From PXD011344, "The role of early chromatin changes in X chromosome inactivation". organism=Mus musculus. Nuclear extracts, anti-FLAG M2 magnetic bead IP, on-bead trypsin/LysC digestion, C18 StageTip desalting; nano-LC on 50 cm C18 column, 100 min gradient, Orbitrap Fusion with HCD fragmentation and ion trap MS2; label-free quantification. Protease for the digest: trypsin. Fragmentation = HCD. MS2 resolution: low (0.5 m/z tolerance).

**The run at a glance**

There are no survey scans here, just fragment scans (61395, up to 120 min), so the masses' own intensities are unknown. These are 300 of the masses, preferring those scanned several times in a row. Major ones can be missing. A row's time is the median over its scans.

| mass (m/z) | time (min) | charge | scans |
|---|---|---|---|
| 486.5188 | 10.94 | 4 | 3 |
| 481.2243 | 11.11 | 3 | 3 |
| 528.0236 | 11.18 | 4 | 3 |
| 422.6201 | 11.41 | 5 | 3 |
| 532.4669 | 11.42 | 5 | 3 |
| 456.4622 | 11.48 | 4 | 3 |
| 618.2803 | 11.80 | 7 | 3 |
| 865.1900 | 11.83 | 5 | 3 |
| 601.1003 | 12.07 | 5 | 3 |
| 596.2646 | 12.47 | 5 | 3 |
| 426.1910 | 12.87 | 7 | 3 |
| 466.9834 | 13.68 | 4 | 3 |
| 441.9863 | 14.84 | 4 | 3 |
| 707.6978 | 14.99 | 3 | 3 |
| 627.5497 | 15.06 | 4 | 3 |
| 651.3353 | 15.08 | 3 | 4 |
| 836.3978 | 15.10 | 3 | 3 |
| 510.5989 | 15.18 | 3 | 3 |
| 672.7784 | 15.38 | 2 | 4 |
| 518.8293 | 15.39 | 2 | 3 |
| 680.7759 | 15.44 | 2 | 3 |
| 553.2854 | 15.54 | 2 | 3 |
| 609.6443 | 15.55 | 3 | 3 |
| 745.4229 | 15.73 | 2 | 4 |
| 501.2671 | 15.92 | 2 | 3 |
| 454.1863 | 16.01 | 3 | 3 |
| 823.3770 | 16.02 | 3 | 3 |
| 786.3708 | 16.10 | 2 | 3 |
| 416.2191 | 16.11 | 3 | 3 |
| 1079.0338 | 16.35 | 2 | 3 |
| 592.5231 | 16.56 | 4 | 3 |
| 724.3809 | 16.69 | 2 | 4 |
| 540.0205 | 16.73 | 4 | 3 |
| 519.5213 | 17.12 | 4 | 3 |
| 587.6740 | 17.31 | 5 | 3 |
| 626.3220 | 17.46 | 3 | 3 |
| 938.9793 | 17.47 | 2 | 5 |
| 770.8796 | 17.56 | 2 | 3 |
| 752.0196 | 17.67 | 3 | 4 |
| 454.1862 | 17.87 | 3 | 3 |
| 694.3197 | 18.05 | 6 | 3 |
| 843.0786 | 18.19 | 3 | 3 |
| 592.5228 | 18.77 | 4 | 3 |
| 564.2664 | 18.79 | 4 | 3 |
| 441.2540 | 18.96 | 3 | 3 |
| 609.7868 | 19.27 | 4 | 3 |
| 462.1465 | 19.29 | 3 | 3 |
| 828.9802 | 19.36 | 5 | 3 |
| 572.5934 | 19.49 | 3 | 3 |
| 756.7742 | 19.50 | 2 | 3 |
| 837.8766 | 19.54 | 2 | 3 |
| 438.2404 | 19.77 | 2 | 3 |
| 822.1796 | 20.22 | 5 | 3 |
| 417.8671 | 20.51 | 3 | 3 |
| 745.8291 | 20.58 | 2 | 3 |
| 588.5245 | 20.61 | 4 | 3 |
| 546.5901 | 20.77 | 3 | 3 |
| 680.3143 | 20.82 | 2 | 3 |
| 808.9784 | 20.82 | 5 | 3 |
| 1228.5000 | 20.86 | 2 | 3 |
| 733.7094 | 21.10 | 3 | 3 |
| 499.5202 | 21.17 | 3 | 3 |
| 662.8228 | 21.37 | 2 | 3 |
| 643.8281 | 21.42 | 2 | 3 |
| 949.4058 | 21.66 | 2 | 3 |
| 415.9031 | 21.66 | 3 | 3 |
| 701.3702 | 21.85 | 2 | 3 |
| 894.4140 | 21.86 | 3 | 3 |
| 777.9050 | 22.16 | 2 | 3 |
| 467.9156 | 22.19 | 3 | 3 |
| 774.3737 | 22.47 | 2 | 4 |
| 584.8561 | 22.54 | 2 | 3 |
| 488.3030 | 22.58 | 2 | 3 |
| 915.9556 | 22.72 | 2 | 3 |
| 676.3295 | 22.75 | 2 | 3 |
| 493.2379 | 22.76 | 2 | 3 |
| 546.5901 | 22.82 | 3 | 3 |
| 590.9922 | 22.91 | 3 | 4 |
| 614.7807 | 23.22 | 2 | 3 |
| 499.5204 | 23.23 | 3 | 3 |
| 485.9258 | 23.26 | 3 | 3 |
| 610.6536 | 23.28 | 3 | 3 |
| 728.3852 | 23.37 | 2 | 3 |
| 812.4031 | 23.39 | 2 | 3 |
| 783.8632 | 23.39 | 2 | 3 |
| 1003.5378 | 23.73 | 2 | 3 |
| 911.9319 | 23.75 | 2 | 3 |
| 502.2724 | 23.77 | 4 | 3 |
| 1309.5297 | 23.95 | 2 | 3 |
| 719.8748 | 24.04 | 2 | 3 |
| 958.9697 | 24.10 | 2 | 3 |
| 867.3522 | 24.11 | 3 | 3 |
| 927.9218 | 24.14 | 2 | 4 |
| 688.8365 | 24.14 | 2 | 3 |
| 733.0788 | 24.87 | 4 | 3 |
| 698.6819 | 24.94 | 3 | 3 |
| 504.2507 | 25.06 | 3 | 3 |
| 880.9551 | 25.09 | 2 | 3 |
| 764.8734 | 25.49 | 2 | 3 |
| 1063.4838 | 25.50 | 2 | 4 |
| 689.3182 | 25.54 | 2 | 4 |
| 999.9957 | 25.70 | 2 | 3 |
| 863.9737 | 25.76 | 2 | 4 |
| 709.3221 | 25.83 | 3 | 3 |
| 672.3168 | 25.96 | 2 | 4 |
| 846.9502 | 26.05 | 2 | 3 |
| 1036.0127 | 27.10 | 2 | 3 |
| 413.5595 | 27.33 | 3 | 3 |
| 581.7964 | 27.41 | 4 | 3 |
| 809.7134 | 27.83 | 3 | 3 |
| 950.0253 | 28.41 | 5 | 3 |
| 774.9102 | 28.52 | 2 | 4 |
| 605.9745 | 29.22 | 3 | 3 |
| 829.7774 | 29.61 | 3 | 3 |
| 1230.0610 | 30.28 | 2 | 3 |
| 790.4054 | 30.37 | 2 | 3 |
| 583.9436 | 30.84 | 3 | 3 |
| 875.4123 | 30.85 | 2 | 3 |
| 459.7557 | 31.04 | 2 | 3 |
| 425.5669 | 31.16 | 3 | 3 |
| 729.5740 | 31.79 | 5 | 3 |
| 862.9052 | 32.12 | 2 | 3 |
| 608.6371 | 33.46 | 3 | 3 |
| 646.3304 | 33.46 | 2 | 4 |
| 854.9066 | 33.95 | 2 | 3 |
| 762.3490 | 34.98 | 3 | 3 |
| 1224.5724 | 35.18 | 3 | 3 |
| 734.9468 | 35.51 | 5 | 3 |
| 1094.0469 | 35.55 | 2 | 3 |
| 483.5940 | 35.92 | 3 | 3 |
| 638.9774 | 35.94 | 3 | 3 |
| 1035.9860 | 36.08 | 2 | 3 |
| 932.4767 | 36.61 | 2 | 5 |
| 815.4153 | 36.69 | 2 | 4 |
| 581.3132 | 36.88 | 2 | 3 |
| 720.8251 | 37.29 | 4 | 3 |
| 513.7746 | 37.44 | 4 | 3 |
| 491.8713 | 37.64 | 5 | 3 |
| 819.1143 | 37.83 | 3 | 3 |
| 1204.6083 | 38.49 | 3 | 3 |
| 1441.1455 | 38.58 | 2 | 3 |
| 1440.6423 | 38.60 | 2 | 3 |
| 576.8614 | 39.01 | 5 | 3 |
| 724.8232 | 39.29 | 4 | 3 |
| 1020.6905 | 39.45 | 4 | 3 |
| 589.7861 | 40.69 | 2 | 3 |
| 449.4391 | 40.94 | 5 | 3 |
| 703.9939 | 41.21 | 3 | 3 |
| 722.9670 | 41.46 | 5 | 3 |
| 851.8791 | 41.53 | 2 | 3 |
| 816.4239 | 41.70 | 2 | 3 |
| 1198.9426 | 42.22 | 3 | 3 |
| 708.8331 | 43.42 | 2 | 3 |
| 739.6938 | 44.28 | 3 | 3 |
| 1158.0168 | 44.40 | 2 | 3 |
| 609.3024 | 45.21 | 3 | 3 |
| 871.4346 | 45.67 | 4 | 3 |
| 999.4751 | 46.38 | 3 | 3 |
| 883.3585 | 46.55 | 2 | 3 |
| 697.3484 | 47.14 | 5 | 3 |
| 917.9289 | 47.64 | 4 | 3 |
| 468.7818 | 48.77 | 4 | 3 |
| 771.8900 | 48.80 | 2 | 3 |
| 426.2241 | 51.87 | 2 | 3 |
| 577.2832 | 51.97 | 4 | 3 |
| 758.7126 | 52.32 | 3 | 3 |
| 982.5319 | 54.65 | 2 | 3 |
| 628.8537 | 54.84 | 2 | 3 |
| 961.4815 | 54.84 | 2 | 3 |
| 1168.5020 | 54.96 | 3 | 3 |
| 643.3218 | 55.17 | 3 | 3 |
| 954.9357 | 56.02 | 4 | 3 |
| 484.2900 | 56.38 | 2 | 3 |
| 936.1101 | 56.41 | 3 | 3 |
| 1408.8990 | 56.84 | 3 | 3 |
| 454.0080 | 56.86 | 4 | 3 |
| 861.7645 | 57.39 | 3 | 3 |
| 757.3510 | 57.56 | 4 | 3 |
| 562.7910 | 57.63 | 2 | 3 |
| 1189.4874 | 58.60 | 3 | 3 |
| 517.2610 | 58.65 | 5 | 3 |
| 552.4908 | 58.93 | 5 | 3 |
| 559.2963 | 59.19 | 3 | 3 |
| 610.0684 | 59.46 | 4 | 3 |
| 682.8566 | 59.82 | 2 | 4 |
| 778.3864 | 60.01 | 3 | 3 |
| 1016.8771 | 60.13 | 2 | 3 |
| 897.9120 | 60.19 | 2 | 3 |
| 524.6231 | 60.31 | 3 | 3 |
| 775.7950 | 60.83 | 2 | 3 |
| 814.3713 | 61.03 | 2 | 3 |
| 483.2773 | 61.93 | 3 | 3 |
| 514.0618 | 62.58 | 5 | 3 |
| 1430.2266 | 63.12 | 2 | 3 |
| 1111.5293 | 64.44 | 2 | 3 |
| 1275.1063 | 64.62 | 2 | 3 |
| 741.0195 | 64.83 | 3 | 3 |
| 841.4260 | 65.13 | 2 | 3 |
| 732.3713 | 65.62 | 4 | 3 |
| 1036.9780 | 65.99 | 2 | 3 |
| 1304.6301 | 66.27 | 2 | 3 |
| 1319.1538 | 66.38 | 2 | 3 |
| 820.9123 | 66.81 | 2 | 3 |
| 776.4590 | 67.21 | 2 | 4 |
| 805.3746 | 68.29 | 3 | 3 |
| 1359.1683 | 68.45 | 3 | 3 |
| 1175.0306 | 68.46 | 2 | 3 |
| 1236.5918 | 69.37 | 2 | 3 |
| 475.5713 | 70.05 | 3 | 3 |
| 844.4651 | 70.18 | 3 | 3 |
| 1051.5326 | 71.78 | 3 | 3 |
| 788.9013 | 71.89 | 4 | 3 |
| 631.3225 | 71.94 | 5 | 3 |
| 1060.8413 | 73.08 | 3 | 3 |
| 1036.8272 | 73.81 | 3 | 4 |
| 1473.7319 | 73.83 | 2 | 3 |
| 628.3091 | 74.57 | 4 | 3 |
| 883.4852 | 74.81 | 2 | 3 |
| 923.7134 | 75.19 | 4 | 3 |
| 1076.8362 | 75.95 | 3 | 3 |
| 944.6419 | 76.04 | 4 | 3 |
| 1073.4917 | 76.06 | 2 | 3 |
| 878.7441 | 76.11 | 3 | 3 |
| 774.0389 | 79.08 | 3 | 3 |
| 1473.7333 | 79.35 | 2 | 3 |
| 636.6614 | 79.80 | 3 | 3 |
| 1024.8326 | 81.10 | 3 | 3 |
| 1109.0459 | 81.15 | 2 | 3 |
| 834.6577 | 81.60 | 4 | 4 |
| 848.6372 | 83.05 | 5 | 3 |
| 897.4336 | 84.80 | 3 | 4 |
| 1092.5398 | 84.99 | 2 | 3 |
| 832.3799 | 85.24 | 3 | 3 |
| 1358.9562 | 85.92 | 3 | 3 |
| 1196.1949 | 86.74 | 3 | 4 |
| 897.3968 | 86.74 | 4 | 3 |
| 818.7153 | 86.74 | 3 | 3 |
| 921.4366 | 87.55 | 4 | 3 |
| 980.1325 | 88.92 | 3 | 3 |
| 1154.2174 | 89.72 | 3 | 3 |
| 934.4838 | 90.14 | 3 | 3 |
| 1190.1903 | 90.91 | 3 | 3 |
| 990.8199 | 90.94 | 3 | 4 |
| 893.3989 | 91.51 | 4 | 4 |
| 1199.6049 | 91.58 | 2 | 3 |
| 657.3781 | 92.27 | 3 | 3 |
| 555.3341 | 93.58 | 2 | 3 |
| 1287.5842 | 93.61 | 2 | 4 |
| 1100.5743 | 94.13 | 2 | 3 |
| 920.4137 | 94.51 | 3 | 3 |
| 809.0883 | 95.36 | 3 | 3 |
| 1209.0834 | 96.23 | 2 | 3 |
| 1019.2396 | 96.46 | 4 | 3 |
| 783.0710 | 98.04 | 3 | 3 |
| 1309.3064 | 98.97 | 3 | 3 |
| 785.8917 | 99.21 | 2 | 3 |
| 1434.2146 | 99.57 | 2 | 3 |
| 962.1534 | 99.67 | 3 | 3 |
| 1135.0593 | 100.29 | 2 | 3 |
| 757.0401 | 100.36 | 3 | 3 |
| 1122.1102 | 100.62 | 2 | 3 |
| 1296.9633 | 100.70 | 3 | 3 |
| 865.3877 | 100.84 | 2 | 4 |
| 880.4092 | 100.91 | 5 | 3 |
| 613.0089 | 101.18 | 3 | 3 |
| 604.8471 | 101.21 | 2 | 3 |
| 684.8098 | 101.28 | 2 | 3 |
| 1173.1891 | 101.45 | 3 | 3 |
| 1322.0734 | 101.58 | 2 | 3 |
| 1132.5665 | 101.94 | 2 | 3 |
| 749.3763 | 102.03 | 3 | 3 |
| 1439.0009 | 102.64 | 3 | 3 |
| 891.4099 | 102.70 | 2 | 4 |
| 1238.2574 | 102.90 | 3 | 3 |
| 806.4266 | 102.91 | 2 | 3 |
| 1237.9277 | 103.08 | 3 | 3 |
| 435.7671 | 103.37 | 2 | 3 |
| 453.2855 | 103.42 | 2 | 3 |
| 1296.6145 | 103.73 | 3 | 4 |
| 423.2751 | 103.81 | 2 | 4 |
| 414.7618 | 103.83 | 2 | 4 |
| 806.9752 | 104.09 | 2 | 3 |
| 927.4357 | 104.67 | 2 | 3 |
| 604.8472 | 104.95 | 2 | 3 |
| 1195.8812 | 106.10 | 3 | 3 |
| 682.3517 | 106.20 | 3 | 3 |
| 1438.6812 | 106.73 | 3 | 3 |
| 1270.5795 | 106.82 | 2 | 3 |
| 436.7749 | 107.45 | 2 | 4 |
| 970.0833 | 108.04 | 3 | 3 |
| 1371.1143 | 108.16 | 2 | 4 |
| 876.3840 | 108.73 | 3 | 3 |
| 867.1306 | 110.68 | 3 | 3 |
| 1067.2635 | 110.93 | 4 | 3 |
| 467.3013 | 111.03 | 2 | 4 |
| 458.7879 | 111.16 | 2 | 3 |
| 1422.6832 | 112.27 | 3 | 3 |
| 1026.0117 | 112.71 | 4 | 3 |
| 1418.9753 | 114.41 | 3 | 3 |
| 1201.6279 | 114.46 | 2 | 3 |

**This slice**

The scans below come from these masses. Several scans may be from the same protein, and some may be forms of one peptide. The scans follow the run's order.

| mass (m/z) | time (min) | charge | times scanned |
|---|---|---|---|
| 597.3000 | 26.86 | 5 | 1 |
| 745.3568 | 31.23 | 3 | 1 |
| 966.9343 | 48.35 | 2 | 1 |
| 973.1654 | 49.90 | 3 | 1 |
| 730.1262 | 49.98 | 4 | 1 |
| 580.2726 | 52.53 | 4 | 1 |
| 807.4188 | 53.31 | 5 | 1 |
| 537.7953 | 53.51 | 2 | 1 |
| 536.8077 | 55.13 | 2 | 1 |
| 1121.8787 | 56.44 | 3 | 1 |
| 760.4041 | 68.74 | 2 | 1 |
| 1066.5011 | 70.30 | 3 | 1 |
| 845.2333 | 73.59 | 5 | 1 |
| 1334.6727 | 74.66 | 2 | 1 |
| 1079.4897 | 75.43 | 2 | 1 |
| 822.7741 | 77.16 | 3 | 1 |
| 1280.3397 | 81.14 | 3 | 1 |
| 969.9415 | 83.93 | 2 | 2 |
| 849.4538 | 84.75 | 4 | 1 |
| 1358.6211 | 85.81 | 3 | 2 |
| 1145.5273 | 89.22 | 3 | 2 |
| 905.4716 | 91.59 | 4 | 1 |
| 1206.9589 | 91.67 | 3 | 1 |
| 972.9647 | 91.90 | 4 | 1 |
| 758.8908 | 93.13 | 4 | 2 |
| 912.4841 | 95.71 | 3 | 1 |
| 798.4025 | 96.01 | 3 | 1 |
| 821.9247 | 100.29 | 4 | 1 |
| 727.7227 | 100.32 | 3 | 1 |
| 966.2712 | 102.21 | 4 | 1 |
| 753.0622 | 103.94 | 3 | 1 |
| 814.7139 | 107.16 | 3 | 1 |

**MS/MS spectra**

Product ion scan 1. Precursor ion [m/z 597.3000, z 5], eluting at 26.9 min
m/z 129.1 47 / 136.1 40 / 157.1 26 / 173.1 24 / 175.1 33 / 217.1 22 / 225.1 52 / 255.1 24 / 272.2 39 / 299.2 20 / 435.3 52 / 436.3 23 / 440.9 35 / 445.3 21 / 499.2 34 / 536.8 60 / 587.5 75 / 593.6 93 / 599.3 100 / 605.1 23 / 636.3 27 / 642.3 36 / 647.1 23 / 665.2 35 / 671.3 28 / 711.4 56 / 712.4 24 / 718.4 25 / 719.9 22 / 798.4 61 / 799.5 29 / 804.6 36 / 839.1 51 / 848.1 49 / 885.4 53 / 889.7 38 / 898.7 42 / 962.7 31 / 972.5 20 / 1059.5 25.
ID: SHGGLGFSKPRPVAESSTQSSSSIYYPR (99%)
Ion assignments: b18+++ (599.3) | y6 (798.4) | b16+++ (536.8) | y5 (711.4) | y7 (885.4) | b2 (225.1) | y3 (435.3) | b17++ (848.1) | b18++ (898.7) | immonium Y (136.1) | y2 (272.2) | b19+++ (642.3) | b16++ (804.6) | y1 (175.1) | b19++ (962.7) | y6 13C (799.5) | b20+++ (671.3) | y1-H2O (157.1) | y9 (1059.5) | y5 13C (712.4) | y2-NH3 or b6++ (255.1) | y8 (972.5)

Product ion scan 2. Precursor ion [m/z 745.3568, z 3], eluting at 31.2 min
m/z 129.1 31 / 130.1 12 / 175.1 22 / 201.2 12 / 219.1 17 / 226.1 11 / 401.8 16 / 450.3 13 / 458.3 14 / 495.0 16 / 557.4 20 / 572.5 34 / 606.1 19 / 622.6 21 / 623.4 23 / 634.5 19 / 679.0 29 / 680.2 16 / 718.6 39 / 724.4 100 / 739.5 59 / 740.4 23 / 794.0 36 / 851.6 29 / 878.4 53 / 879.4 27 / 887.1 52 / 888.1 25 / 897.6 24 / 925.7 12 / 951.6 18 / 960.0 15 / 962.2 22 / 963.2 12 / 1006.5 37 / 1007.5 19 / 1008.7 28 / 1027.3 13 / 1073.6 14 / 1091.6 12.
ID: M[+15.9949]ADKAASWLTHQGSFHGAFR (90%)
Ion assignments: precursor-H2O+++ (739.5) | y8 (878.4) | y16++ (887.1) | y9 (1006.5) | y10++ (572.5) | y15++ (851.6) | b12++ (679.0) | y18++ (1008.7) | y8 13C (879.4) | y1 (175.1) | y11++ (622.6) | y9 13C (1007.5) | y17+++ (634.5) | b2 (219.1) | b10-H2O (1073.6) | y4 (450.3) | b10 (1091.6) | b2-H2O (201.2)

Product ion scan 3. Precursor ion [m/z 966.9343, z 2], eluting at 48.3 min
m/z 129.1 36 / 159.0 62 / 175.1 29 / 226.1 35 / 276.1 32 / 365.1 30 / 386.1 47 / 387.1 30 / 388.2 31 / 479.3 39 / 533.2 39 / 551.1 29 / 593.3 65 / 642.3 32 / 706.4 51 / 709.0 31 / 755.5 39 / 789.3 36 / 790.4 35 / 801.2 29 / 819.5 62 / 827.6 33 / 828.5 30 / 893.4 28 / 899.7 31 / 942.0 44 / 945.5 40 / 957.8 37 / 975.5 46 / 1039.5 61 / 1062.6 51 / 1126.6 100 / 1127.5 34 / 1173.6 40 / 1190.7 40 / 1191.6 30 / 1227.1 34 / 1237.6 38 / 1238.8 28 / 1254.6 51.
ID: ENGCFQQSGYLLNNAM[+15.9949]K (99%)
Ion assignments: y10 (1126.6) | y5 (593.3) | y7 (819.5) | y9 (1039.5) | y6 (706.4) | y11 (1254.6) | b4-H2O (386.1) | y4 (479.3) | b5-H2O (533.2) | precursor-H2O++ (957.8) | y1-H2O (129.1) | b7-H2O (789.3) | b2-H2O (226.1) | y10 13C (1127.5) | y2-H2O (276.1) | y3 (365.1) | b5 (551.1) | y16-H2O++ (893.4)

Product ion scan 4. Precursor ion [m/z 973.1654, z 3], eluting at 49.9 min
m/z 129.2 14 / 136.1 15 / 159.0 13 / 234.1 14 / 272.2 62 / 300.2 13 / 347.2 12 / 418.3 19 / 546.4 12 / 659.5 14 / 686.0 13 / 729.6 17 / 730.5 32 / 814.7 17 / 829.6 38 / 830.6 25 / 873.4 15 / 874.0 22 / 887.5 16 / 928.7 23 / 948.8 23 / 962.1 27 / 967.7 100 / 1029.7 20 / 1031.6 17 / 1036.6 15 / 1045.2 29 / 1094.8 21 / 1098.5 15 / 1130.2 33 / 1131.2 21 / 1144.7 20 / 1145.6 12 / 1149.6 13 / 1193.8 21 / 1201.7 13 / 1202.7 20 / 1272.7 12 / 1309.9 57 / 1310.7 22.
ID: WISKQQNSHGGFSSTQDTVVALQALSK (99%)
Ion assignments: a2 (272.2) | y25++ (1309.9) | y8 (829.6) | b21++ (1130.2) | y7 (730.5) | b19++ (1045.2) | y8 13C (830.6) | y9 (928.7) | b20++ (1094.8) | y11 (1144.7) | y10 (1029.7) | y4 (418.3) | b13++ (729.6) | b15-H2O++ (814.7) | b16++ (887.5) | y2 (234.1) | y6 (659.5) | y1-H2O (129.2) | b2 (300.2) | b12++ (686.0) | b10-NH3 (1149.6) | immonium W (159.0) | y11 13C (1145.6) | y3 (347.2) | y5 (546.4) | y12 (1272.7)

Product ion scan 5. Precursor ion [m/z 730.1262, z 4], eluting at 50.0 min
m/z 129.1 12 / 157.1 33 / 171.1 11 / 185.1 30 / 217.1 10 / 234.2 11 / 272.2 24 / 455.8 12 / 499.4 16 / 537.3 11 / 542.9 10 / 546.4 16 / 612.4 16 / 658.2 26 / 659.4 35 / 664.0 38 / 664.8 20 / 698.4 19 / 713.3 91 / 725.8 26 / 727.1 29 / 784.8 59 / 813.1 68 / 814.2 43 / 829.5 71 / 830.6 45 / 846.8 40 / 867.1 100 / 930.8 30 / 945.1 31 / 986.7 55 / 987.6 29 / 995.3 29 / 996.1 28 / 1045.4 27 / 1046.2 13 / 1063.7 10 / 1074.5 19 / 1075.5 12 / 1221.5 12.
The same neutral mass as scan 4, in a different charge state and at about the same time. Recurring here: scan 4's b19++, y2, y5, y6 and y8.
ID: WISKQQNSHGGFSSTQDTVVALQALSK (90%)
Ion assignments: y8 (829.5) | b18-H2O++ (986.7) | y8 13C (830.6) | b18+++ (664.0) | y6 (659.4) | b17++ (945.1) | b18++ (995.3) | b19++ (1045.4) | precursor-H2O++++ (725.8) | a2 (272.2) | y21++ (1074.5) | y5 (546.4) | b11++ (612.4) | y1-H2O (129.1) | y2 (234.2) | y2-NH3 (217.1)

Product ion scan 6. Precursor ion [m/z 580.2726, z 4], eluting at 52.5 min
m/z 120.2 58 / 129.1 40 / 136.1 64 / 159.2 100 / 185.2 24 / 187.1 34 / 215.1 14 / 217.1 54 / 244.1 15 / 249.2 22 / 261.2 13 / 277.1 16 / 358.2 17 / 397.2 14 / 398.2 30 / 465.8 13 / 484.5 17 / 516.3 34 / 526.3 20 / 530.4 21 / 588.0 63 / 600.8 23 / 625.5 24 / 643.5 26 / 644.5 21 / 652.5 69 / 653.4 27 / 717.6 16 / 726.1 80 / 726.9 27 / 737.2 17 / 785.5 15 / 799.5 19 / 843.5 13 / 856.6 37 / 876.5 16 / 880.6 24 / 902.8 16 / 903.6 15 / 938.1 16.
ID: GGESIYGGFFEDESFAVKHNK (99%)
Ion assignments: y12++ (726.1) | y11++ (652.5) | immonium Y (136.1) | y10++ (588.0) | immonium F (120.2) | y1-H2O (129.1) | y15++ (856.6) | y3 (398.2) | y11-H2O++ (643.5) | y5 (625.5) | y9++ (530.4) | y4 (526.3) | y13++ (799.5) | y12+++ (484.5) | y16++ (938.1) | b3 (244.1) | y8++ (465.8) | y2 (261.2) | y7 (843.5)

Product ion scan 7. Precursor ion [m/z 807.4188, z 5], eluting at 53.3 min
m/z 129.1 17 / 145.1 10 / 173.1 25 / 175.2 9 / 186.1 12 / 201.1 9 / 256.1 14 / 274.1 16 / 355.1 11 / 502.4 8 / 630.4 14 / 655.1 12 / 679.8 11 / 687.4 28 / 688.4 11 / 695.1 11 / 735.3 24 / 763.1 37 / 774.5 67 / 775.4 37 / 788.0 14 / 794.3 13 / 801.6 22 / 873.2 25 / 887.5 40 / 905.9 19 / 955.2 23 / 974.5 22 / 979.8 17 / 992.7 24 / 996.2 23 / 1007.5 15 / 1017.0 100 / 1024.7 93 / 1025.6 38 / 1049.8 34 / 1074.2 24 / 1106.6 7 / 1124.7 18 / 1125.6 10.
ID: GKDTNGSQFFITTKPTPHLDGHHVVFGQVISGQEVVR (99%)
Ion assignments: b28+++ (1017.0) | y7 (774.5) | y8 (887.5) | y7 13C (775.4) | b29+++ (1049.8) | y6 (687.4) | b26+++ (955.2) | b25+++ (905.9) | b18++ (979.8) | y2 (274.1) | y2-H2O (256.1) | y5 (630.4) | b22+++ (794.3) | b2 (186.1) | y18+++ (655.1) | y6 13C (688.4) | y1 (175.2) | y4 (502.4)

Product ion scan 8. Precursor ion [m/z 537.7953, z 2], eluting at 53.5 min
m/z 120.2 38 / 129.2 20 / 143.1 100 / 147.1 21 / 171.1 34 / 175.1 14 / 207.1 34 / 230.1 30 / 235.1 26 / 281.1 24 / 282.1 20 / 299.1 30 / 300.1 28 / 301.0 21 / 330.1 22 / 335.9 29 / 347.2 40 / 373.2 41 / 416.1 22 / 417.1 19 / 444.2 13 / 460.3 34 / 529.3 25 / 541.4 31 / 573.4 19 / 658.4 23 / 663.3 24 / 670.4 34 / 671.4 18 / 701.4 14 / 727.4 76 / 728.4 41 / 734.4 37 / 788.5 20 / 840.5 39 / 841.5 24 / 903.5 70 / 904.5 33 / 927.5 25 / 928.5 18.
ID: FSLGPLSPEK (99%)
Ion assignments: y7 (727.4) | y7 13C (728.4) | y3 (373.2) | y8 (840.5) | y6 (670.4) | a2 (207.1) | y4 (460.3) | y6++ (335.9) | b2 (235.1) | y9 (927.5) | y8 13C (841.5) | b3-H2O (330.1) | y1 (147.1) | y1-H2O (129.2) | y5 (573.4) | b9 (928.5) | y6 13C (671.4)

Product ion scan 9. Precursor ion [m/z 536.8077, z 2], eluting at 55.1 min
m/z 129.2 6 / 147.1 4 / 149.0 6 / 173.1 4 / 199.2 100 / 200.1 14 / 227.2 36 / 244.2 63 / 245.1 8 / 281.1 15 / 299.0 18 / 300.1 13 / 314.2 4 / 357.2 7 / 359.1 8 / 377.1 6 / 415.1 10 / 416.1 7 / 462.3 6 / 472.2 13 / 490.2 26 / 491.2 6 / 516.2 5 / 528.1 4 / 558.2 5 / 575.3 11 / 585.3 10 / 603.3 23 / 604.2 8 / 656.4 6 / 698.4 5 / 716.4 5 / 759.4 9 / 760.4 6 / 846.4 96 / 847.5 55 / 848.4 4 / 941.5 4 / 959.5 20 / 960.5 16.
ID: ILSCGELIPK (99%)
Ion assignments: a2 (199.2) | y8 (846.4) | y2 (244.2) | y8 13C (847.5) | b2 (227.2) | b6 (603.3) | y9 (959.5) | y9 13C (960.5) | a6 (575.3) | b6-H2O (585.3) | y7 (759.4) | b6 13C (604.2) | y3 (357.2) | y1-H2O (129.2) | y6 (656.4) | y7 13C (760.4) | b7-H2O (698.4) | b7 (716.4) | y1 (147.1) | b3 (314.2) | y9-H2O (941.5)

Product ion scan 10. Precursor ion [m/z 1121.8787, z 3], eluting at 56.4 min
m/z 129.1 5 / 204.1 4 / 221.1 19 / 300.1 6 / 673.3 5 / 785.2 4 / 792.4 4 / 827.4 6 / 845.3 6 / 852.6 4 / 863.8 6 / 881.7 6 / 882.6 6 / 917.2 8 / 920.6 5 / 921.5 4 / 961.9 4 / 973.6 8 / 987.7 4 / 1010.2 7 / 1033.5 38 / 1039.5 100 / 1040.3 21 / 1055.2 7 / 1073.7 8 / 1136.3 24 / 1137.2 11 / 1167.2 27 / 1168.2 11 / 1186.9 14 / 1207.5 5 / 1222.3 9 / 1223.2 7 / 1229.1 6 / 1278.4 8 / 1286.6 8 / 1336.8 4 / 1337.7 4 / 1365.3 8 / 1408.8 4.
ID: TFPSDSGTQATPDLLKGQQELTQQTNEETAK (90%)
Ion assignments: y29+++ (1039.5) | y29-H2O+++ or y29-NH3+++ (1033.5) | y20++ (1136.3) | a2 (221.1) | y21++ (1186.9) | y22++ (1222.3) | y16++ (917.2) | y25++ (1365.3) | y17++ (973.6) | y6-H2O (673.3) | y8 (920.6) | y1-H2O (129.1) | y24++ (1336.8) | y26++ (1408.8) | y7 (792.4)

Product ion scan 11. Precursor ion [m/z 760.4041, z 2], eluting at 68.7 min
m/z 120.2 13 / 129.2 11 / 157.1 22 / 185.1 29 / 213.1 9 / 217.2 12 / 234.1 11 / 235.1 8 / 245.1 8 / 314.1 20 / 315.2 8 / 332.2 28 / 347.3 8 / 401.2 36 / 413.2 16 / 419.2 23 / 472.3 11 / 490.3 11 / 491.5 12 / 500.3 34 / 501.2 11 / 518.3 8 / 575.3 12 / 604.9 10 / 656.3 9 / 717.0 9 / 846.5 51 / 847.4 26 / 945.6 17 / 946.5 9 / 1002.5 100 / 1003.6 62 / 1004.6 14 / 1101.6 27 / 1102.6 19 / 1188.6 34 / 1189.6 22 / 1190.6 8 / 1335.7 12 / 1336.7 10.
ID: SPFSVGVSPSLDLSK (99%)
Ion assignments: y10 (1002.5) | y10 13C (1003.6) | y8 (846.5) | b4-H2O (401.2) | y12 (1188.6) | b5-H2O (500.3) | b2 (185.1) | b3 (332.2) | y11 (1101.6) | y8 13C (847.4) | b4 (419.2) | y12 13C (1189.6) | a2 (157.1) | b3-H2O (314.1) | y11 13C (1102.6) | y9 (945.6) | immonium F (120.2) | y13 (1335.7) | y2-NH3 (217.2) | b6 or y5 (575.3) | b5-H2O 13C (501.2) | a5 (490.3) | y2 (234.1) | y1-H2O (129.2) | y13 13C (1336.7) | y14++ (717.0) | b7-H2O (656.3) | y9 13C (946.5) | y3 (347.3) | b5 (518.3)

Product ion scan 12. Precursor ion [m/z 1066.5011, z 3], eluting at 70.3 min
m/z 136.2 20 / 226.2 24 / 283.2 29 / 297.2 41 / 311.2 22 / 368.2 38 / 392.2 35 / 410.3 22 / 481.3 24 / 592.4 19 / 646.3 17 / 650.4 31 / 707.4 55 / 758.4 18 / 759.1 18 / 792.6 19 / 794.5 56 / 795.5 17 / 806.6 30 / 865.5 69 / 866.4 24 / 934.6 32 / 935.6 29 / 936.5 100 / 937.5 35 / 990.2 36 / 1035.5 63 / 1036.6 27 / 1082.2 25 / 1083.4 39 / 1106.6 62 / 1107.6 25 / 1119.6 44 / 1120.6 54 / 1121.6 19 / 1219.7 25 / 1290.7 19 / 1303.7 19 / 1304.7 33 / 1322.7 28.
ID: FCQEFQHYPAM[+15.9949]GGVAPQALAVAASGPGSSFR (90%)
Ion assignments: y10 (936.5) | y9 (865.5) | y11 (1035.5) | y12 (1106.6) | y8 (794.5) | y7 (707.4) | b8 (1083.4) | b18++ (990.2) | y3-NH3 or b6++ (392.2) | y10 13C (937.5) | y6 (650.4) | b14++ (806.6) | y11 13C (1036.6) | y12 13C (1107.6) | y13 (1219.7) | b20++ (1082.2) | y9 13C (866.4) | immonium Y (136.2) | y14 (1290.7) | y16++ (758.4) | y8 13C (795.5)

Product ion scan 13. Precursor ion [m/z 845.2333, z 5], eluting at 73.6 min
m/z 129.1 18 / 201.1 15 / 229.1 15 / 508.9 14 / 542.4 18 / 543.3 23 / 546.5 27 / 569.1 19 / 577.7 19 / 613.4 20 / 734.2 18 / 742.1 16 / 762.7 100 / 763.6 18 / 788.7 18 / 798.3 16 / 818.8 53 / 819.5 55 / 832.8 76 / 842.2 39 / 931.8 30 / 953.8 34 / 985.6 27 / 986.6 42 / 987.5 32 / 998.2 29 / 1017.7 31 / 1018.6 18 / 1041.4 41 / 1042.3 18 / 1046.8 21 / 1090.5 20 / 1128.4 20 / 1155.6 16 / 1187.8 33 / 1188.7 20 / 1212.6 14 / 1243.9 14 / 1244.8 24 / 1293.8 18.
ID: NVAHNSLM[+15.9949]AM[+15.9949]AEETGEHLYWGLVLGSQDKVVLRPTAPR (90%)
Ion assignments: y14++ (762.7) | y28+++ (1041.4) | y18++ (953.8) | b21++ (1187.8) | y27+++ (1017.7) | y25+++ (931.8) | y19++ (1046.8) | y29+++ (1090.5) | y20++ (1128.4) | y10++ (569.1) | b23++ (1293.8) | y13++ (734.2) | b11-NH3 (1155.6) | b22++ (1243.9)

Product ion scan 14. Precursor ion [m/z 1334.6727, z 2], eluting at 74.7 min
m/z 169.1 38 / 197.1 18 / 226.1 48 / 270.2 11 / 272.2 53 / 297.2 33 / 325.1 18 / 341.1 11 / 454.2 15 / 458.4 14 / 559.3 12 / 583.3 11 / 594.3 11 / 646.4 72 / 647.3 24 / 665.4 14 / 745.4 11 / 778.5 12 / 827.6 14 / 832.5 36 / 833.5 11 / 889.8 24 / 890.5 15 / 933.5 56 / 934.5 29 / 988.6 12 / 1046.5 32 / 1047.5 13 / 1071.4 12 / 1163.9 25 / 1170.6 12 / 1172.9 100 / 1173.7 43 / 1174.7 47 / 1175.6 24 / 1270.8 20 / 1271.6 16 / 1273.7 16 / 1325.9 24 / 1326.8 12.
ID: GAPVPATALEEDDEVQITSVSTSVPR (99%)
Ion assignments: y22++ (1172.9) | y6 (646.4) | y9 (933.5) | y2 (272.2) | b3 (226.1) | y11 (1174.7) | y8 (832.5) | a4 (297.2) | y10 (1046.5) | y9 13C (934.5) | y11 13C (1175.6) | precursor-H2O++ (1325.9) | y24++ (1270.8) | b4 (325.1) | y12 (1273.7) | y4 (458.4) | b8 (665.4) | y10 13C (1047.5) | y5 (559.3) | b9 (778.5) | y8 13C (833.5) | b7 (594.3) | y7 (745.4)

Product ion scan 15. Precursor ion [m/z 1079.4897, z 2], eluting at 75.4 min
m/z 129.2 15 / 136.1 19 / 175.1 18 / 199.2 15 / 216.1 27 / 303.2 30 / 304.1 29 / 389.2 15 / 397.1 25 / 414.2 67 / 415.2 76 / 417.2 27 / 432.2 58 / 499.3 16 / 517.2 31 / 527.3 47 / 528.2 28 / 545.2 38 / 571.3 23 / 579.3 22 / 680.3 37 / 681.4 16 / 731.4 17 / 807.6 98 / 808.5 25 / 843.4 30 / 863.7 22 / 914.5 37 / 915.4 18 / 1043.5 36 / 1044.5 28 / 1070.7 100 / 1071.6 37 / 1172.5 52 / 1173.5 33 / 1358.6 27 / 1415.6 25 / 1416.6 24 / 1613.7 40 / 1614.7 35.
ID: QSTDLPTGWEEAYTFEGAR (99%)
Ion assignments: precursor-H2O++ (1070.7) | y14++ (807.6) | b4-NH3 (415.2) | b4-H2O (414.2) | b4 or y4 (432.2) | y10 (1172.5) | b5-H2O (527.3) | y14 (1613.7) | b5 (545.2) | y6 (680.3) | y8 (914.5) | y9 (1043.5) | y14 13C (1614.7) | y10 13C (1173.5) | y7 (843.4) | y3 (303.2) | y9 13C (1044.5) | y11 (1358.6) | b2 (216.1) | y12 (1415.6) | y12 13C (1416.6) | y5 (579.3) | immonium Y (136.1) | y8 13C (915.4) | y1 (175.1) | y6 13C (681.4) | b2-NH3 (199.2)

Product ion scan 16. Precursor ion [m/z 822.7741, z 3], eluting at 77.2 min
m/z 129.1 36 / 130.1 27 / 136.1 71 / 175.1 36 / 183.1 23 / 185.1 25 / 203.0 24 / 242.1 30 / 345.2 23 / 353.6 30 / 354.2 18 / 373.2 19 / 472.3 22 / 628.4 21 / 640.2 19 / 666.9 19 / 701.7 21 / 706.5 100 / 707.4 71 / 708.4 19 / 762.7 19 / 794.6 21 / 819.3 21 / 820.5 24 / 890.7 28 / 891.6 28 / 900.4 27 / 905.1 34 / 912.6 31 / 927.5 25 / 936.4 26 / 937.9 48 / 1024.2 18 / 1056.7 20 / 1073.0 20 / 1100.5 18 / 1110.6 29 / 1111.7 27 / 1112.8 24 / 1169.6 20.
ID: no confident match

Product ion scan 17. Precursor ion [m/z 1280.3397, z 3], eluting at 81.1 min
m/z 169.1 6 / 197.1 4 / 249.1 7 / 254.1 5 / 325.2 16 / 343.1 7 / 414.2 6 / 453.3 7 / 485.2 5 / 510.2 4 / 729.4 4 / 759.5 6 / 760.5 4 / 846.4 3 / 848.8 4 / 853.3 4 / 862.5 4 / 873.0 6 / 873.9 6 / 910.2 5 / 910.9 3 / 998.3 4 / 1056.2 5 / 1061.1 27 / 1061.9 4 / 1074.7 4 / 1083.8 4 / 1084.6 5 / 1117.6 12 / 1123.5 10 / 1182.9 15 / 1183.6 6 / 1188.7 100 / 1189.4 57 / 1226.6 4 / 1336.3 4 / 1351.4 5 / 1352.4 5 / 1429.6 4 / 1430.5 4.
ID: YIPVQQGPVGVNVTYGGDHIPKSPFSVGVSPSLDLSK (90%)
Ion assignments: y12 (1188.7) | a2 (249.1) | y7 (759.5) | y17++ (873.0) | y26++ (1351.4) | y19++ (998.3) | b6 (729.4) | y28++ (1429.6) | y8 (846.4)

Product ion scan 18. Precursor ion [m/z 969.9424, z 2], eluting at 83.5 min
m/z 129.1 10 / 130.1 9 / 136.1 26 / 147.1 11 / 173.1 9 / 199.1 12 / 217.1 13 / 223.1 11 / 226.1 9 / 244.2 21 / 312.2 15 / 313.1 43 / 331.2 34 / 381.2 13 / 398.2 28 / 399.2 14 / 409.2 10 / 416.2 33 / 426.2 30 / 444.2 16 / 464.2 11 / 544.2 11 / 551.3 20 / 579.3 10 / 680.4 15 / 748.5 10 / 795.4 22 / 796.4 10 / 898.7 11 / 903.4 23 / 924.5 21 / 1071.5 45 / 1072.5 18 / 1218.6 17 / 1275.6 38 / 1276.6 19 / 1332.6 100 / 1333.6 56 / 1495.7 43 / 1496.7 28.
Relative to scan 6, this peptide measures about 379.19 Da lighter. Shared peaks include scan 6's b3. Moved by the same mass, divided by the ion's charge: scan 6's y4 to 147.1 (y1 here), y7 to 464.2 (y4 here), y16++ to 748.5 (y13++ here).
ID: GGESIYGGFFEDESFAVK (99%)
Ion assignments: y12 (1332.6) | y12 13C (1333.6) | y9 (1071.5) | b4-H2O (313.1) | y13 (1495.7) | y11 (1275.6) | b4 (331.2) | a5 (416.2) | b5-H2O (426.2) | y13 13C (1496.7) | immonium Y (136.1) | y7 (795.4) | b3 (244.2) | y8 (924.5) | y5 (551.3) | y11 13C (1276.6) | y9 13C (1072.5) | y10 (1218.6) | b5 (444.2) | y6 (680.4) | y4 (464.2) | y1 (147.1) | a6 (579.3) | y1-H2O (129.1) | y7 13C (796.4) | y13++ (748.5) | b3-H2O (226.1)

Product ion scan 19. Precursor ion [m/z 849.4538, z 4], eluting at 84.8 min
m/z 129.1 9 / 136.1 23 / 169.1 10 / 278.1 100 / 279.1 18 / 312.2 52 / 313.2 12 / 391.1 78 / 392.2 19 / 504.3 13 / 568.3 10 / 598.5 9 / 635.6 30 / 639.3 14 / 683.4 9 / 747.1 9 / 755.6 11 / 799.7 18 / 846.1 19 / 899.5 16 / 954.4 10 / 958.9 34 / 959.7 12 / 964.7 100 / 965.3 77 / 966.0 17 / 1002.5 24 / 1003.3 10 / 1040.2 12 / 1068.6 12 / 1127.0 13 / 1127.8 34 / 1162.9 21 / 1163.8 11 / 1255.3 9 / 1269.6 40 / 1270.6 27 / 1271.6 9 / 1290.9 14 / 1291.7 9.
ID: YNILPVADGKAPFALQVNTLPLNFDKAGDHR (90%)
Ion assignments: y27+++ (964.7) | b2 (278.1) | b3 (391.1) | y2 (312.2) | y11 (1269.6) | y11++ (635.6) | y11 13C (1270.6) | y28+++ (1002.5) | immonium Y (136.1) | y21++ (1162.9) | b3 13C (392.2) | y14++ (799.7) | b17++ (899.5) | b4 (504.3) | y20++ (1127.0) | y29+++ (1040.2) | y23++ (1255.3) | y6 (683.4)

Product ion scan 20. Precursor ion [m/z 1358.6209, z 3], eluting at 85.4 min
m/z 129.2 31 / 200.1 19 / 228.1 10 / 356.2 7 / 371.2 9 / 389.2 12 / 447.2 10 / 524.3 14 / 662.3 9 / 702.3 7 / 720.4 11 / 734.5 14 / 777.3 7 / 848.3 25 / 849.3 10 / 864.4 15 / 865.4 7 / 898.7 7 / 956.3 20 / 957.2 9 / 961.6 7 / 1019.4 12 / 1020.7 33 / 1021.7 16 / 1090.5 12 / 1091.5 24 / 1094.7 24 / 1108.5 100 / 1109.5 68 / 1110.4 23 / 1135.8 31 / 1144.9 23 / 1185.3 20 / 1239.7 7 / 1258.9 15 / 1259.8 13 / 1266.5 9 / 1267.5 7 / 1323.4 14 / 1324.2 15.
ID: NLKPAPIKVYDYYETDEFTVEEYSAPFSDGSEQGNA (99%)
Ion assignments: y11 (1108.5) | y11 13C (1109.5) | b17++ (1020.7) | b19-H2O++ (1135.8) | b14++ (848.3) | y11-NH3 (1091.5) | b19++ (1144.9) | b16++ (956.3) | b20-H2O++ (1185.3) | a2 (200.1) | b21++ (1258.9) | y9 (864.4) | b7 (734.5) | b22++ (1323.4) | b5 (524.3) | y11-H2O (1090.5) | y4 (389.2) | b2 (228.1) | y7 (662.3) | y13 (1266.5) | y4-H2O (371.2) | b15++ (898.7) | b3 (356.2) | b11 (1239.7) | b9 (961.6) | y9 13C (865.4) | y8 (777.3) | y13 13C (1267.5) | b12++ (702.3)

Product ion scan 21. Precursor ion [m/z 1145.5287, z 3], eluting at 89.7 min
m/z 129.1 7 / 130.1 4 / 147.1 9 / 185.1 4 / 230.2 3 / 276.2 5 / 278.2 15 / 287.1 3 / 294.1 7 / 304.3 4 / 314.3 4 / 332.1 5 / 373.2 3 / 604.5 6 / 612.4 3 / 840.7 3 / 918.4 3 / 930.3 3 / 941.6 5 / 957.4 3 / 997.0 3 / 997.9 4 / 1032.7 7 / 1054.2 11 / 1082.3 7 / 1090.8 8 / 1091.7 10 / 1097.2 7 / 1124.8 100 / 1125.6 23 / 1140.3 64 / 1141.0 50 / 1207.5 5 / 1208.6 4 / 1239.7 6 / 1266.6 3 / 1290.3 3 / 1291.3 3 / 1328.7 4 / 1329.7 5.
ID: none found

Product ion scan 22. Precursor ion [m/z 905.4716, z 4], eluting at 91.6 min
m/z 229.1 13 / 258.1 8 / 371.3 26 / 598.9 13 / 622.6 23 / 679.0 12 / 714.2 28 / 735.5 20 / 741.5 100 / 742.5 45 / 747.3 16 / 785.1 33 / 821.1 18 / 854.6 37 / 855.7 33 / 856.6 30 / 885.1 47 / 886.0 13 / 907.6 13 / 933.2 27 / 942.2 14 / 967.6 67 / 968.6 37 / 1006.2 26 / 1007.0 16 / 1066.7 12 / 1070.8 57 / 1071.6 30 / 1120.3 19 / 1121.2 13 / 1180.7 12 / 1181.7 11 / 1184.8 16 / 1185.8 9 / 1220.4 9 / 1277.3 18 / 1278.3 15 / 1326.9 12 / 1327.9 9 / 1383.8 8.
ID: MVFHPEREGGSEIVAATAQEVEANVLIPQEVLR (90%)
Ion assignments: y6 or b6 (741.5) | y8 (967.6) | b20++ (1070.8) | b25+++ (885.1) | y7 (854.6) | y8 13C (968.6) | b14++ (785.1) | b20+++ (714.2) | b18-H2O++ (933.2) | b19++ (1006.2) | b6++ or y6++ (371.3) | b13++ (735.5) | b21++ (1120.3) | b24++ (1277.3) | b21+++ (747.3) | b22++ (1184.8) | b18++ (942.2) | b12++ (679.0) | b25++ (1326.9) | y9 (1066.7) | y10 (1180.7) | y10 13C (1181.7) | b23++ (1220.4) | b4++ (258.1)

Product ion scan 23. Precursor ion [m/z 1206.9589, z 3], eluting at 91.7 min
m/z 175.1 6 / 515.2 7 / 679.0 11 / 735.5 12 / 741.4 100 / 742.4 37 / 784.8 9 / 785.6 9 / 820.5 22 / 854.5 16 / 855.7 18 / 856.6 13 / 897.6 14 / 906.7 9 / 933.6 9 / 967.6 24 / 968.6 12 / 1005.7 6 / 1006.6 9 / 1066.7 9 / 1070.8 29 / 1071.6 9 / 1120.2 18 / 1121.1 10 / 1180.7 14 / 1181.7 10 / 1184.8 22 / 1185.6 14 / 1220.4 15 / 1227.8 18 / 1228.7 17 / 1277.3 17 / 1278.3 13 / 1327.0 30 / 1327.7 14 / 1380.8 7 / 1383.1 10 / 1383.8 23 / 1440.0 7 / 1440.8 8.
The same neutral mass as scan 22, in a different charge state and at about the same time. The peaks in common include scan 22's b22++, b23++, b24++, b25++, y7, y8, y9 and y10.
ID: MVFHPEREGGSEIVAATAQEVEANVLIPQEVLR (99%)
Ion assignments: y6 or b6 (741.4) | b25++ (1327.0) | b20++ (1070.8) | y8 (967.6) | b22++ (1184.8) | b15++ (820.5) | b16++ (855.7) | b11 (1227.8) | b21++ (1120.2) | b11 13C (1228.7) | b24++ (1277.3) | y7 (854.5) | b23++ (1220.4) | b7 (897.6) | y10 (1180.7) | y8 13C (968.6) | b13++ (735.5) | b12++ (679.0) | y10 13C (1181.7) | b26++ (1383.1) | b17++ (906.7) | y9 (1066.7) | y12 (1380.8) | b4 (515.2) | y1 (175.1)

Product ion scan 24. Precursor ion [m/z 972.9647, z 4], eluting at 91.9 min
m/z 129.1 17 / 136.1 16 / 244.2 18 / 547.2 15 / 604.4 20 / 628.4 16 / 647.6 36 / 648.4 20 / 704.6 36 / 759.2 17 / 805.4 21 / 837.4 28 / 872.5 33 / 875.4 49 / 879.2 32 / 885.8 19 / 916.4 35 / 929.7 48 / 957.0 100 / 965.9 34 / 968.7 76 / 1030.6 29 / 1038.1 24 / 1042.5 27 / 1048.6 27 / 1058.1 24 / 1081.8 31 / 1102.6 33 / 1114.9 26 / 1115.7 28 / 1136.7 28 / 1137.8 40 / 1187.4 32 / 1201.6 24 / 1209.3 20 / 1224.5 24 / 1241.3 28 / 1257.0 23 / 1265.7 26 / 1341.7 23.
ID: ASEDLRNVAHNSLMAM[+15.9949]AEETGEHLYWGLVLGSQDK as its M+1 isotope (75%) / ASEDLRNVAHNSLM[+15.9949]AMAEETGEHLYWGLVLGSQDK as its M+1 isotope (10%) / something else (15%)
Same sequence; the site is what is uncertain.
Ion assignments (best match): b24+++ (875.4) | b25+++ (929.7) | b13++ (704.6) | y6 (647.6) | y9 (916.4) | y10 (1102.6) | b16++ (879.2) | b22++ (1187.4) | b23+++ (837.4) | y22++ (1241.3) | b28+++ (1048.6) | y11 (1265.7) | b15++ (805.4) | b11++ (604.4) | y6 13C (648.4) | y2-H2O (244.2) | y1-H2O (129.1) | immonium Y (136.1) | b10++ (547.2)

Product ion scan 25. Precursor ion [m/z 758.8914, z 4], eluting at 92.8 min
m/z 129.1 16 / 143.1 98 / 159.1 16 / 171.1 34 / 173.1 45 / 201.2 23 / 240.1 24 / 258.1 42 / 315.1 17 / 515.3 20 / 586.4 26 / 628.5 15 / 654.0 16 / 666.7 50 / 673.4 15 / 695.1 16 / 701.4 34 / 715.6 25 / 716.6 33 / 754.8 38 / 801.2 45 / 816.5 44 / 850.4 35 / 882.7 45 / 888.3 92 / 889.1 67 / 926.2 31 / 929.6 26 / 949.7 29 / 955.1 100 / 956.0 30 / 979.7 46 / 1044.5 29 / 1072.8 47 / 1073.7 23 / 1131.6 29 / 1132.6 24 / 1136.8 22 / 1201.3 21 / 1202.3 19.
ID: SAVEQLCLAESARPRM[+15.9949]TVEEQLERIR as its M+2 isotope (80%) / SAVEQLCLAESARPRM[+15.9949]TVEEQ[+0.9840]LERIR as its M+1 isotope (5%) / something else (15%)
Deamidation and a 13C precursor both add about 1 Da.
Ion assignments (best match): y8 (1072.8) | b3 (258.1) | b10 or b19++ (1044.5) | b11 (1131.6) | y9++ (586.4) | b11 13C (1132.6) | b3-H2O (240.1) | y8 13C (1073.7) | b5 (515.3) | b2 (159.1) | b18+++ (654.0) | b6 (628.5)

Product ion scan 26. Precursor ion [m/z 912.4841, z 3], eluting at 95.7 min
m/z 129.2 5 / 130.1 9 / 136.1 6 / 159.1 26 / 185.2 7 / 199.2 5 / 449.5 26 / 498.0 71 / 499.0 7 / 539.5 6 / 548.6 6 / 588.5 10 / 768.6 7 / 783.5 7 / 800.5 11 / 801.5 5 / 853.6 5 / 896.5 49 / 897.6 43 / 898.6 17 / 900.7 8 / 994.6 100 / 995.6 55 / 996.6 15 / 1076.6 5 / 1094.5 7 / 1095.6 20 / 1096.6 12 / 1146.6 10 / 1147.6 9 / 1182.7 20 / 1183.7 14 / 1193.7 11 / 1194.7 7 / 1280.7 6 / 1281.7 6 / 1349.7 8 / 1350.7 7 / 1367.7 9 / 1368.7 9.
ID: DSPVRDLLPTVSSWSTPPPSSLAGLR (90%)
Ion assignments: y10 (994.6) | y10++ (498.0) | y10 13C (995.6) | b8 (896.5) | y9 (897.6) | y9++ (449.5) | immonium W (159.1) | y12 (1182.7) | y11 (1095.6) | y9 13C (898.6) | y12 13C (1183.7) | y11 13C (1096.6) | y8 (800.5) | b11 (1193.7) | b11-H2O++ (588.5) | b13 (1367.7) | b13-H2O (1349.7) | b11 13C (1194.7) | b10 (1094.5) | b14-H2O++ (768.6) | b13-H2O 13C (1350.7) | b2-H2O (185.2) | b12 (1280.7) | y11++ (548.6) | b12 13C (1281.7) | b10-H2O (1076.6) | y8 13C (801.5)

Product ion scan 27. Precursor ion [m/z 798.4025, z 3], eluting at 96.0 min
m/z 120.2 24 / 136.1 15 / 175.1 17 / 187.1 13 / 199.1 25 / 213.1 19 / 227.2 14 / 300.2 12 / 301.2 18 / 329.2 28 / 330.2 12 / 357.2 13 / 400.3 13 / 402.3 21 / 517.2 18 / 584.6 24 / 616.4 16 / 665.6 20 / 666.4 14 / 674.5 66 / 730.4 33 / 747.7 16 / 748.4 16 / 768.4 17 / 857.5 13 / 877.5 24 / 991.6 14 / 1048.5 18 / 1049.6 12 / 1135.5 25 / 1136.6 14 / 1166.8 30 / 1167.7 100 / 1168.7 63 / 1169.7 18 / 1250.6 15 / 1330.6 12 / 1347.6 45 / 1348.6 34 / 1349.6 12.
ID: LIAQACVSIFPDSGNFNVDNIR (99%)
Ion assignments: y12++ (674.5) | y12 (1347.6) | y12 13C (1348.6) | y6 (730.4) | a2 (199.1) | y10 (1135.5) | immonium F (120.2) | y7 (877.5) | y3 (402.3) | y12-H2O++ (665.6) | y9 (1048.5) | y4 (517.2) | b8-H2O (768.4) | y1 (175.1) | y5 (616.4) | y13++ (747.7) | y11 (1250.6) | b2 (227.2) | y10 13C (1136.6) | y8 (991.6) | y12-NH3 (1330.6) | y9 13C (1049.6)

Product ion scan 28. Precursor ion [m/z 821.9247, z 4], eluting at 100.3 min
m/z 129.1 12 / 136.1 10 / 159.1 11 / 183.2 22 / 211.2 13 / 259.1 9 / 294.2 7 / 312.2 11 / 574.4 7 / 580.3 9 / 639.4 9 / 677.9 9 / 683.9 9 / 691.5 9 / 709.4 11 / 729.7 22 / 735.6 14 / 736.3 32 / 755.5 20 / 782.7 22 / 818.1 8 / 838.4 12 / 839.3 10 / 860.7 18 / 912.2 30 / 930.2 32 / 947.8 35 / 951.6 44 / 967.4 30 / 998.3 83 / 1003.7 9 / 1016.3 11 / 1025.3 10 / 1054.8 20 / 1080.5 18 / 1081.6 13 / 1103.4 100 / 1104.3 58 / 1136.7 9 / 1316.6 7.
ID: TM[+15.9949]AFLEEELPITACGVYTYGKPVPGLVTLR (90%)
Ion assignments: y21++ or b20++ (1103.4) | y19++ (998.3) | y9 (951.6) | y18++ (947.8) | b8 (967.4) | y17++ (912.2) | y14++ (782.7) | y20++ (1054.8) | y7 (755.5) | y16++ (860.7) | b9 (1080.5) | b9 13C (1081.6) | b7 (838.4) | b6 (709.4) | immonium Y (136.1) | b5 (580.3) | y11 (1136.7) | y16+++ (574.4)

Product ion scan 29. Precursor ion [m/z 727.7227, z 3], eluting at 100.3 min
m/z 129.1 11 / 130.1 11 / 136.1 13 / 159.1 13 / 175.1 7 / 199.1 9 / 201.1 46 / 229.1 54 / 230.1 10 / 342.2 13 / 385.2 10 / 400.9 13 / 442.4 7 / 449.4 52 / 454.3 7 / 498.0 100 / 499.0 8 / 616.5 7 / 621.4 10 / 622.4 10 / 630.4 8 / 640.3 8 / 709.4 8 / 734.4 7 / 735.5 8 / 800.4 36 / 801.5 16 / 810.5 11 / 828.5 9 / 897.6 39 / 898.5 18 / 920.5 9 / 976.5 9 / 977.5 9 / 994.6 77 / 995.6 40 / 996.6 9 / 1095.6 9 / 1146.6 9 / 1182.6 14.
Against scan 26, this peptide measures about 554.28 Da lighter. Shared peaks include that scan's y8, y9, y9++, y10, y10++, y11 and y12. Shifted by that mass: scan 26's b8 to 342.2 (b3 here).
ID: DLLPTVSSWSTPPPSSLAGLR (90%)
Ion assignments: y10++ (498.0) | y10 (994.6) | b2 (229.1) | y9++ (449.4) | a2 (201.1) | y10 13C (995.6) | y9 (897.6) | y8 (800.4) | y9 13C (898.5) | y8 13C (801.5) | y12 (1182.6) | immonium W (159.1) | b3 (342.2) | y8++ (400.9) | b6-H2O (621.4) | y18++ (920.5) | y10-H2O (976.5) | y11 (1095.6) | y6 (616.5) | y1 (175.1)

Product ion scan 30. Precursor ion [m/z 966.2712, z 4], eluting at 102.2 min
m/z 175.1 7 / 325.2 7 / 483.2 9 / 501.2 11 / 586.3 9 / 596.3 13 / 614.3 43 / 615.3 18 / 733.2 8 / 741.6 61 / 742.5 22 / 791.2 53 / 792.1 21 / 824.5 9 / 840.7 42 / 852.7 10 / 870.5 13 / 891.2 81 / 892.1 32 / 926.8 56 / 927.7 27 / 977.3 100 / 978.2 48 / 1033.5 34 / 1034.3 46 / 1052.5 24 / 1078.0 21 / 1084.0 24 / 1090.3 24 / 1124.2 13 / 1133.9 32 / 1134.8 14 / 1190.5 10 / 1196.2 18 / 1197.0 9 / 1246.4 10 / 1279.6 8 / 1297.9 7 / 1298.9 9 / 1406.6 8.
ID: VGSAADIPINISETDLSLLTATVVPPSGREEPCLLKR (90%)
Ion assignments: y18++ (977.3) | y16++ (891.2) | y13++ (741.6) | y17++ (926.8) | y14++ (791.2) | b7 (614.3) | y15++ (840.7) | y19++ (1033.5) | y21++ (1133.9) | y30+++ (1084.0) | y20++ (1090.3) | b7 13C (615.3) | b7-H2O (596.3) | b6 (501.2) | y22++ (1190.5) | a7 (586.3) | b9 (824.5) | b6-H2O (483.2) | y26++ (1406.6) | y1 (175.1)

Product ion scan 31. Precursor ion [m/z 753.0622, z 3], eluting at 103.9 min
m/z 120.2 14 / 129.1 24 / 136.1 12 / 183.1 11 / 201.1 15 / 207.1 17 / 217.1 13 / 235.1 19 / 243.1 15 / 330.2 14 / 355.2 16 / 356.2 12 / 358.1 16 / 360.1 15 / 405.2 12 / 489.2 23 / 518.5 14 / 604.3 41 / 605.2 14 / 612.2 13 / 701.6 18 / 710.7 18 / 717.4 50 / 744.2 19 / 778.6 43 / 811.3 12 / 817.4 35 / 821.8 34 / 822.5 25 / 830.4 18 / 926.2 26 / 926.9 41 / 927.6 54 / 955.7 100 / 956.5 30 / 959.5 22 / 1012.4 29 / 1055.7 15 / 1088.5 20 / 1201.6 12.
ID: FSLGPLSPEKLEEILDEANR (99%)
Ion assignments: y17++ (955.7) | y6 (717.4) | y13++ (778.6) | y16++ (926.9) | y5 (604.3) | y14++ (821.8) | y18++ (1012.4) | y4 (489.2) | y8 (959.5) | y9 (1088.5) | b2 (235.1) | y7 (830.4) | a2 (207.1) | y3 (360.1) | y19++ (1055.7) | y5 13C (605.2) | b3-H2O (330.2) | b2-H2O (217.1) | b4 (405.2) | y10 (1201.6)

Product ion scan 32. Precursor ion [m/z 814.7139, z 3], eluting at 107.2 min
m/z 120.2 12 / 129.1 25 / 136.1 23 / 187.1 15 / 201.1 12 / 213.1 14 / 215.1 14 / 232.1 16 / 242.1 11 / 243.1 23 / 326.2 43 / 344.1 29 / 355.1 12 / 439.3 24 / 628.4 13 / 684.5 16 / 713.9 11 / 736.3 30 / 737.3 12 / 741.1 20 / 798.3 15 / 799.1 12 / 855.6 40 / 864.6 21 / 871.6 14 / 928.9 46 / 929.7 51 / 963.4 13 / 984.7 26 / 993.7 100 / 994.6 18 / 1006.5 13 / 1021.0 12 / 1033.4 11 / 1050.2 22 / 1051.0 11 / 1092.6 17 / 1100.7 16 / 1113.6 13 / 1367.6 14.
ID: [+42.0106]-AETLEFNDIFQEVKGSMNDGR (99%)
Ion assignments: y17++ (993.7) | y16++ (928.9) | b3-H2O (326.2) | y15++ (855.6) | y7 (736.3) | b3 (344.1) | y17-H2O++ (984.7) | b4-H2O (439.3) | b2 (243.1) | y18++ (1050.2) | y13++ (741.1) | y10 (1092.6) | y19++ (1100.7) | y12++ (684.5) | y2 (232.1) | y14++ (798.3) | y12 (1367.6) | a2 or y2-NH3 (215.1) | y9 (963.4) | y7 13C (737.3) | immonium F (120.2)

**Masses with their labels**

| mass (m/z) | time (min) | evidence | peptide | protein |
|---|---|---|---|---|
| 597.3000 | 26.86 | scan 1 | SHGGLGFSKPRPVAESSTQSSSSIYYPR | Peg3 |
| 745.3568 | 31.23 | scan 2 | M[+15.9949]ADKAASWLTHQGSFHGAFR | C4b |
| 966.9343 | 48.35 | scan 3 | ENGCFQQSGYLLNNAM[+15.9949]K | Pzp |
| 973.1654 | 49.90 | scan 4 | WISKQQNSHGGFSSTQDTVVALQALSK | Pzp |
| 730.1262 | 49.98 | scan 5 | WISKQQNSHGGFSSTQDTVVALQALSK | Pzp |
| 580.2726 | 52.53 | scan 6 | GGESIYGGFFEDESFAVKHNK | Ppig |
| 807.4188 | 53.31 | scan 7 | GKDTNGSQFFITTKPTPHLDGHHVVFGQVISGQEVVR | Ppig |
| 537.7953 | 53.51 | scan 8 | FSLGPLSPEK | Psrc1 |
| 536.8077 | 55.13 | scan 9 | ILSCGELIPK | Ppig |
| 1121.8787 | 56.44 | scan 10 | TFPSDSGTQATPDLLKGQQELTQQTNEETAK | a variant or close relative of Cgnl1 |
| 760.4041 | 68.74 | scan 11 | SPFSVGVSPSLDLSK | Flna |
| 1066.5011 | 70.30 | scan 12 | FCQEFQHYPAM[+15.9949]GGVAPQALAVAASGPGSSFR | Pzp |
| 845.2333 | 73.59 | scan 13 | NVAHNSLM[+15.9949]AM[+15.9949]AEETGEHLYWGLVLGSQDKVVLRPTAPR | C4b |
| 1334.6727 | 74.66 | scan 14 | GAPVPATALEEDDEVQITSVSTSVPR | Rcor2 |
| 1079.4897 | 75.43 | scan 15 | QSTDLPTGWEEAYTFEGAR | Plekha5 |
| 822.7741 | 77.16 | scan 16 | unlabelled | - |
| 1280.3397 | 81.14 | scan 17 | YIPVQQGPVGVNVTYGGDHIPKSPFSVGVSPSLDLSK | Flna |
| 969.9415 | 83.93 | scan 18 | GGESIYGGFFEDESFAVK | Ppig |
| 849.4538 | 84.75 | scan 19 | YNILPVADGKAPFALQVNTLPLNFDKAGDHR | Pzp |
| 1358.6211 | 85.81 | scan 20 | NLKPAPIKVYDYYETDEFTVEEYSAPFSDGSEQGNA | Pzp |
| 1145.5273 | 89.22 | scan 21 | unlabelled | - |
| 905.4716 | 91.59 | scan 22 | MVFHPEREGGSEIVAATAQEVEANVLIPQEVLR | Peg3 |
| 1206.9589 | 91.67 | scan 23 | MVFHPEREGGSEIVAATAQEVEANVLIPQEVLR | Peg3 |
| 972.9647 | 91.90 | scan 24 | ASEDLRNVAHNSLMAM[+15.9949]AEETGEHLYWGLVLGSQDK as its M+1 isotope (site uncertain) | C4b |
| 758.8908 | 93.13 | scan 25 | SAVEQLCLAESARPRM[+15.9949]TVEEQLERIR as its M+2 isotope (uncertain) | Plekha5 |
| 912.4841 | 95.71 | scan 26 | DSPVRDLLPTVSSWSTPPPSSLAGLR | Psrc1 |
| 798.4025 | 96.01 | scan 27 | LIAQACVSIFPDSGNFNVDNIR | Cct8 |
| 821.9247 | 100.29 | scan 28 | TM[+15.9949]AFLEEELPITACGVYTYGKPVPGLVTLR | Pzp |
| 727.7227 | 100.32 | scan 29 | DLLPTVSSWSTPPPSSLAGLR | Psrc1 |
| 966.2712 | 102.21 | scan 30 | VGSAADIPINISETDLSLLTATVVPPSGREEPCLLKR | Flna |
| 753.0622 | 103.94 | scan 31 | FSLGPLSPEKLEEILDEANR | Psrc1 |
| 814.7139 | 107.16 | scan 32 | [+42.0106]-AETLEFNDIFQEVKGSMNDGR | Ssrp1 |

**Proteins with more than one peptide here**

- Scans 1, 22 and 23: 2 peptides of Paternally-expressed gene 3 protein (Peg3, Q3URU2). These scans cover residues 676-703 and 1336-1368 of its 1571 residues.
- Scans 2, 13 and 24: 3 peptides of Complement C4-B (C4b, P01029). These scans cover residues 1201-1244 and 1277-1296 of its 1738 residues.
- Scans 3, 4, 5, 12, 19, 20 and 28: 6 peptides of Pregnancy zone protein (Pzp, Q61838). These scans cover residues 236-265, 688-718, 1089-1105, 1255-1281, 1348-1378 and 1460-1495 of its 1495 residues.
- Scans 6, 7, 9 and 18: 4 peptides of Peptidyl-prolyl cis-trans isomerase G (Ppig, A2AR02). These scans cover residues 86-106, 116-152 and 171-180 of its 752 residues.
- Scans 8, 26, 29 and 31: 4 peptides of Proline/serine-rich coiled-coil protein 1 (Psrc1, Q9D0P7). These scans cover residues 64-83 and 123-148 of its 329 residues.
- Scans 11, 17 and 30: 3 peptides of Filamin-A (Flna, Q8BTM8). These scans cover residues 937-973 and 1965-2001 of its 2647 residues.
- Scans 15 and 25: 2 peptides of Pleckstrin homology domain containing, family A member 5 (Plekha5, E9Q6H8). These scans cover residues 55-73 and 1050-1075 of its 1269 residues.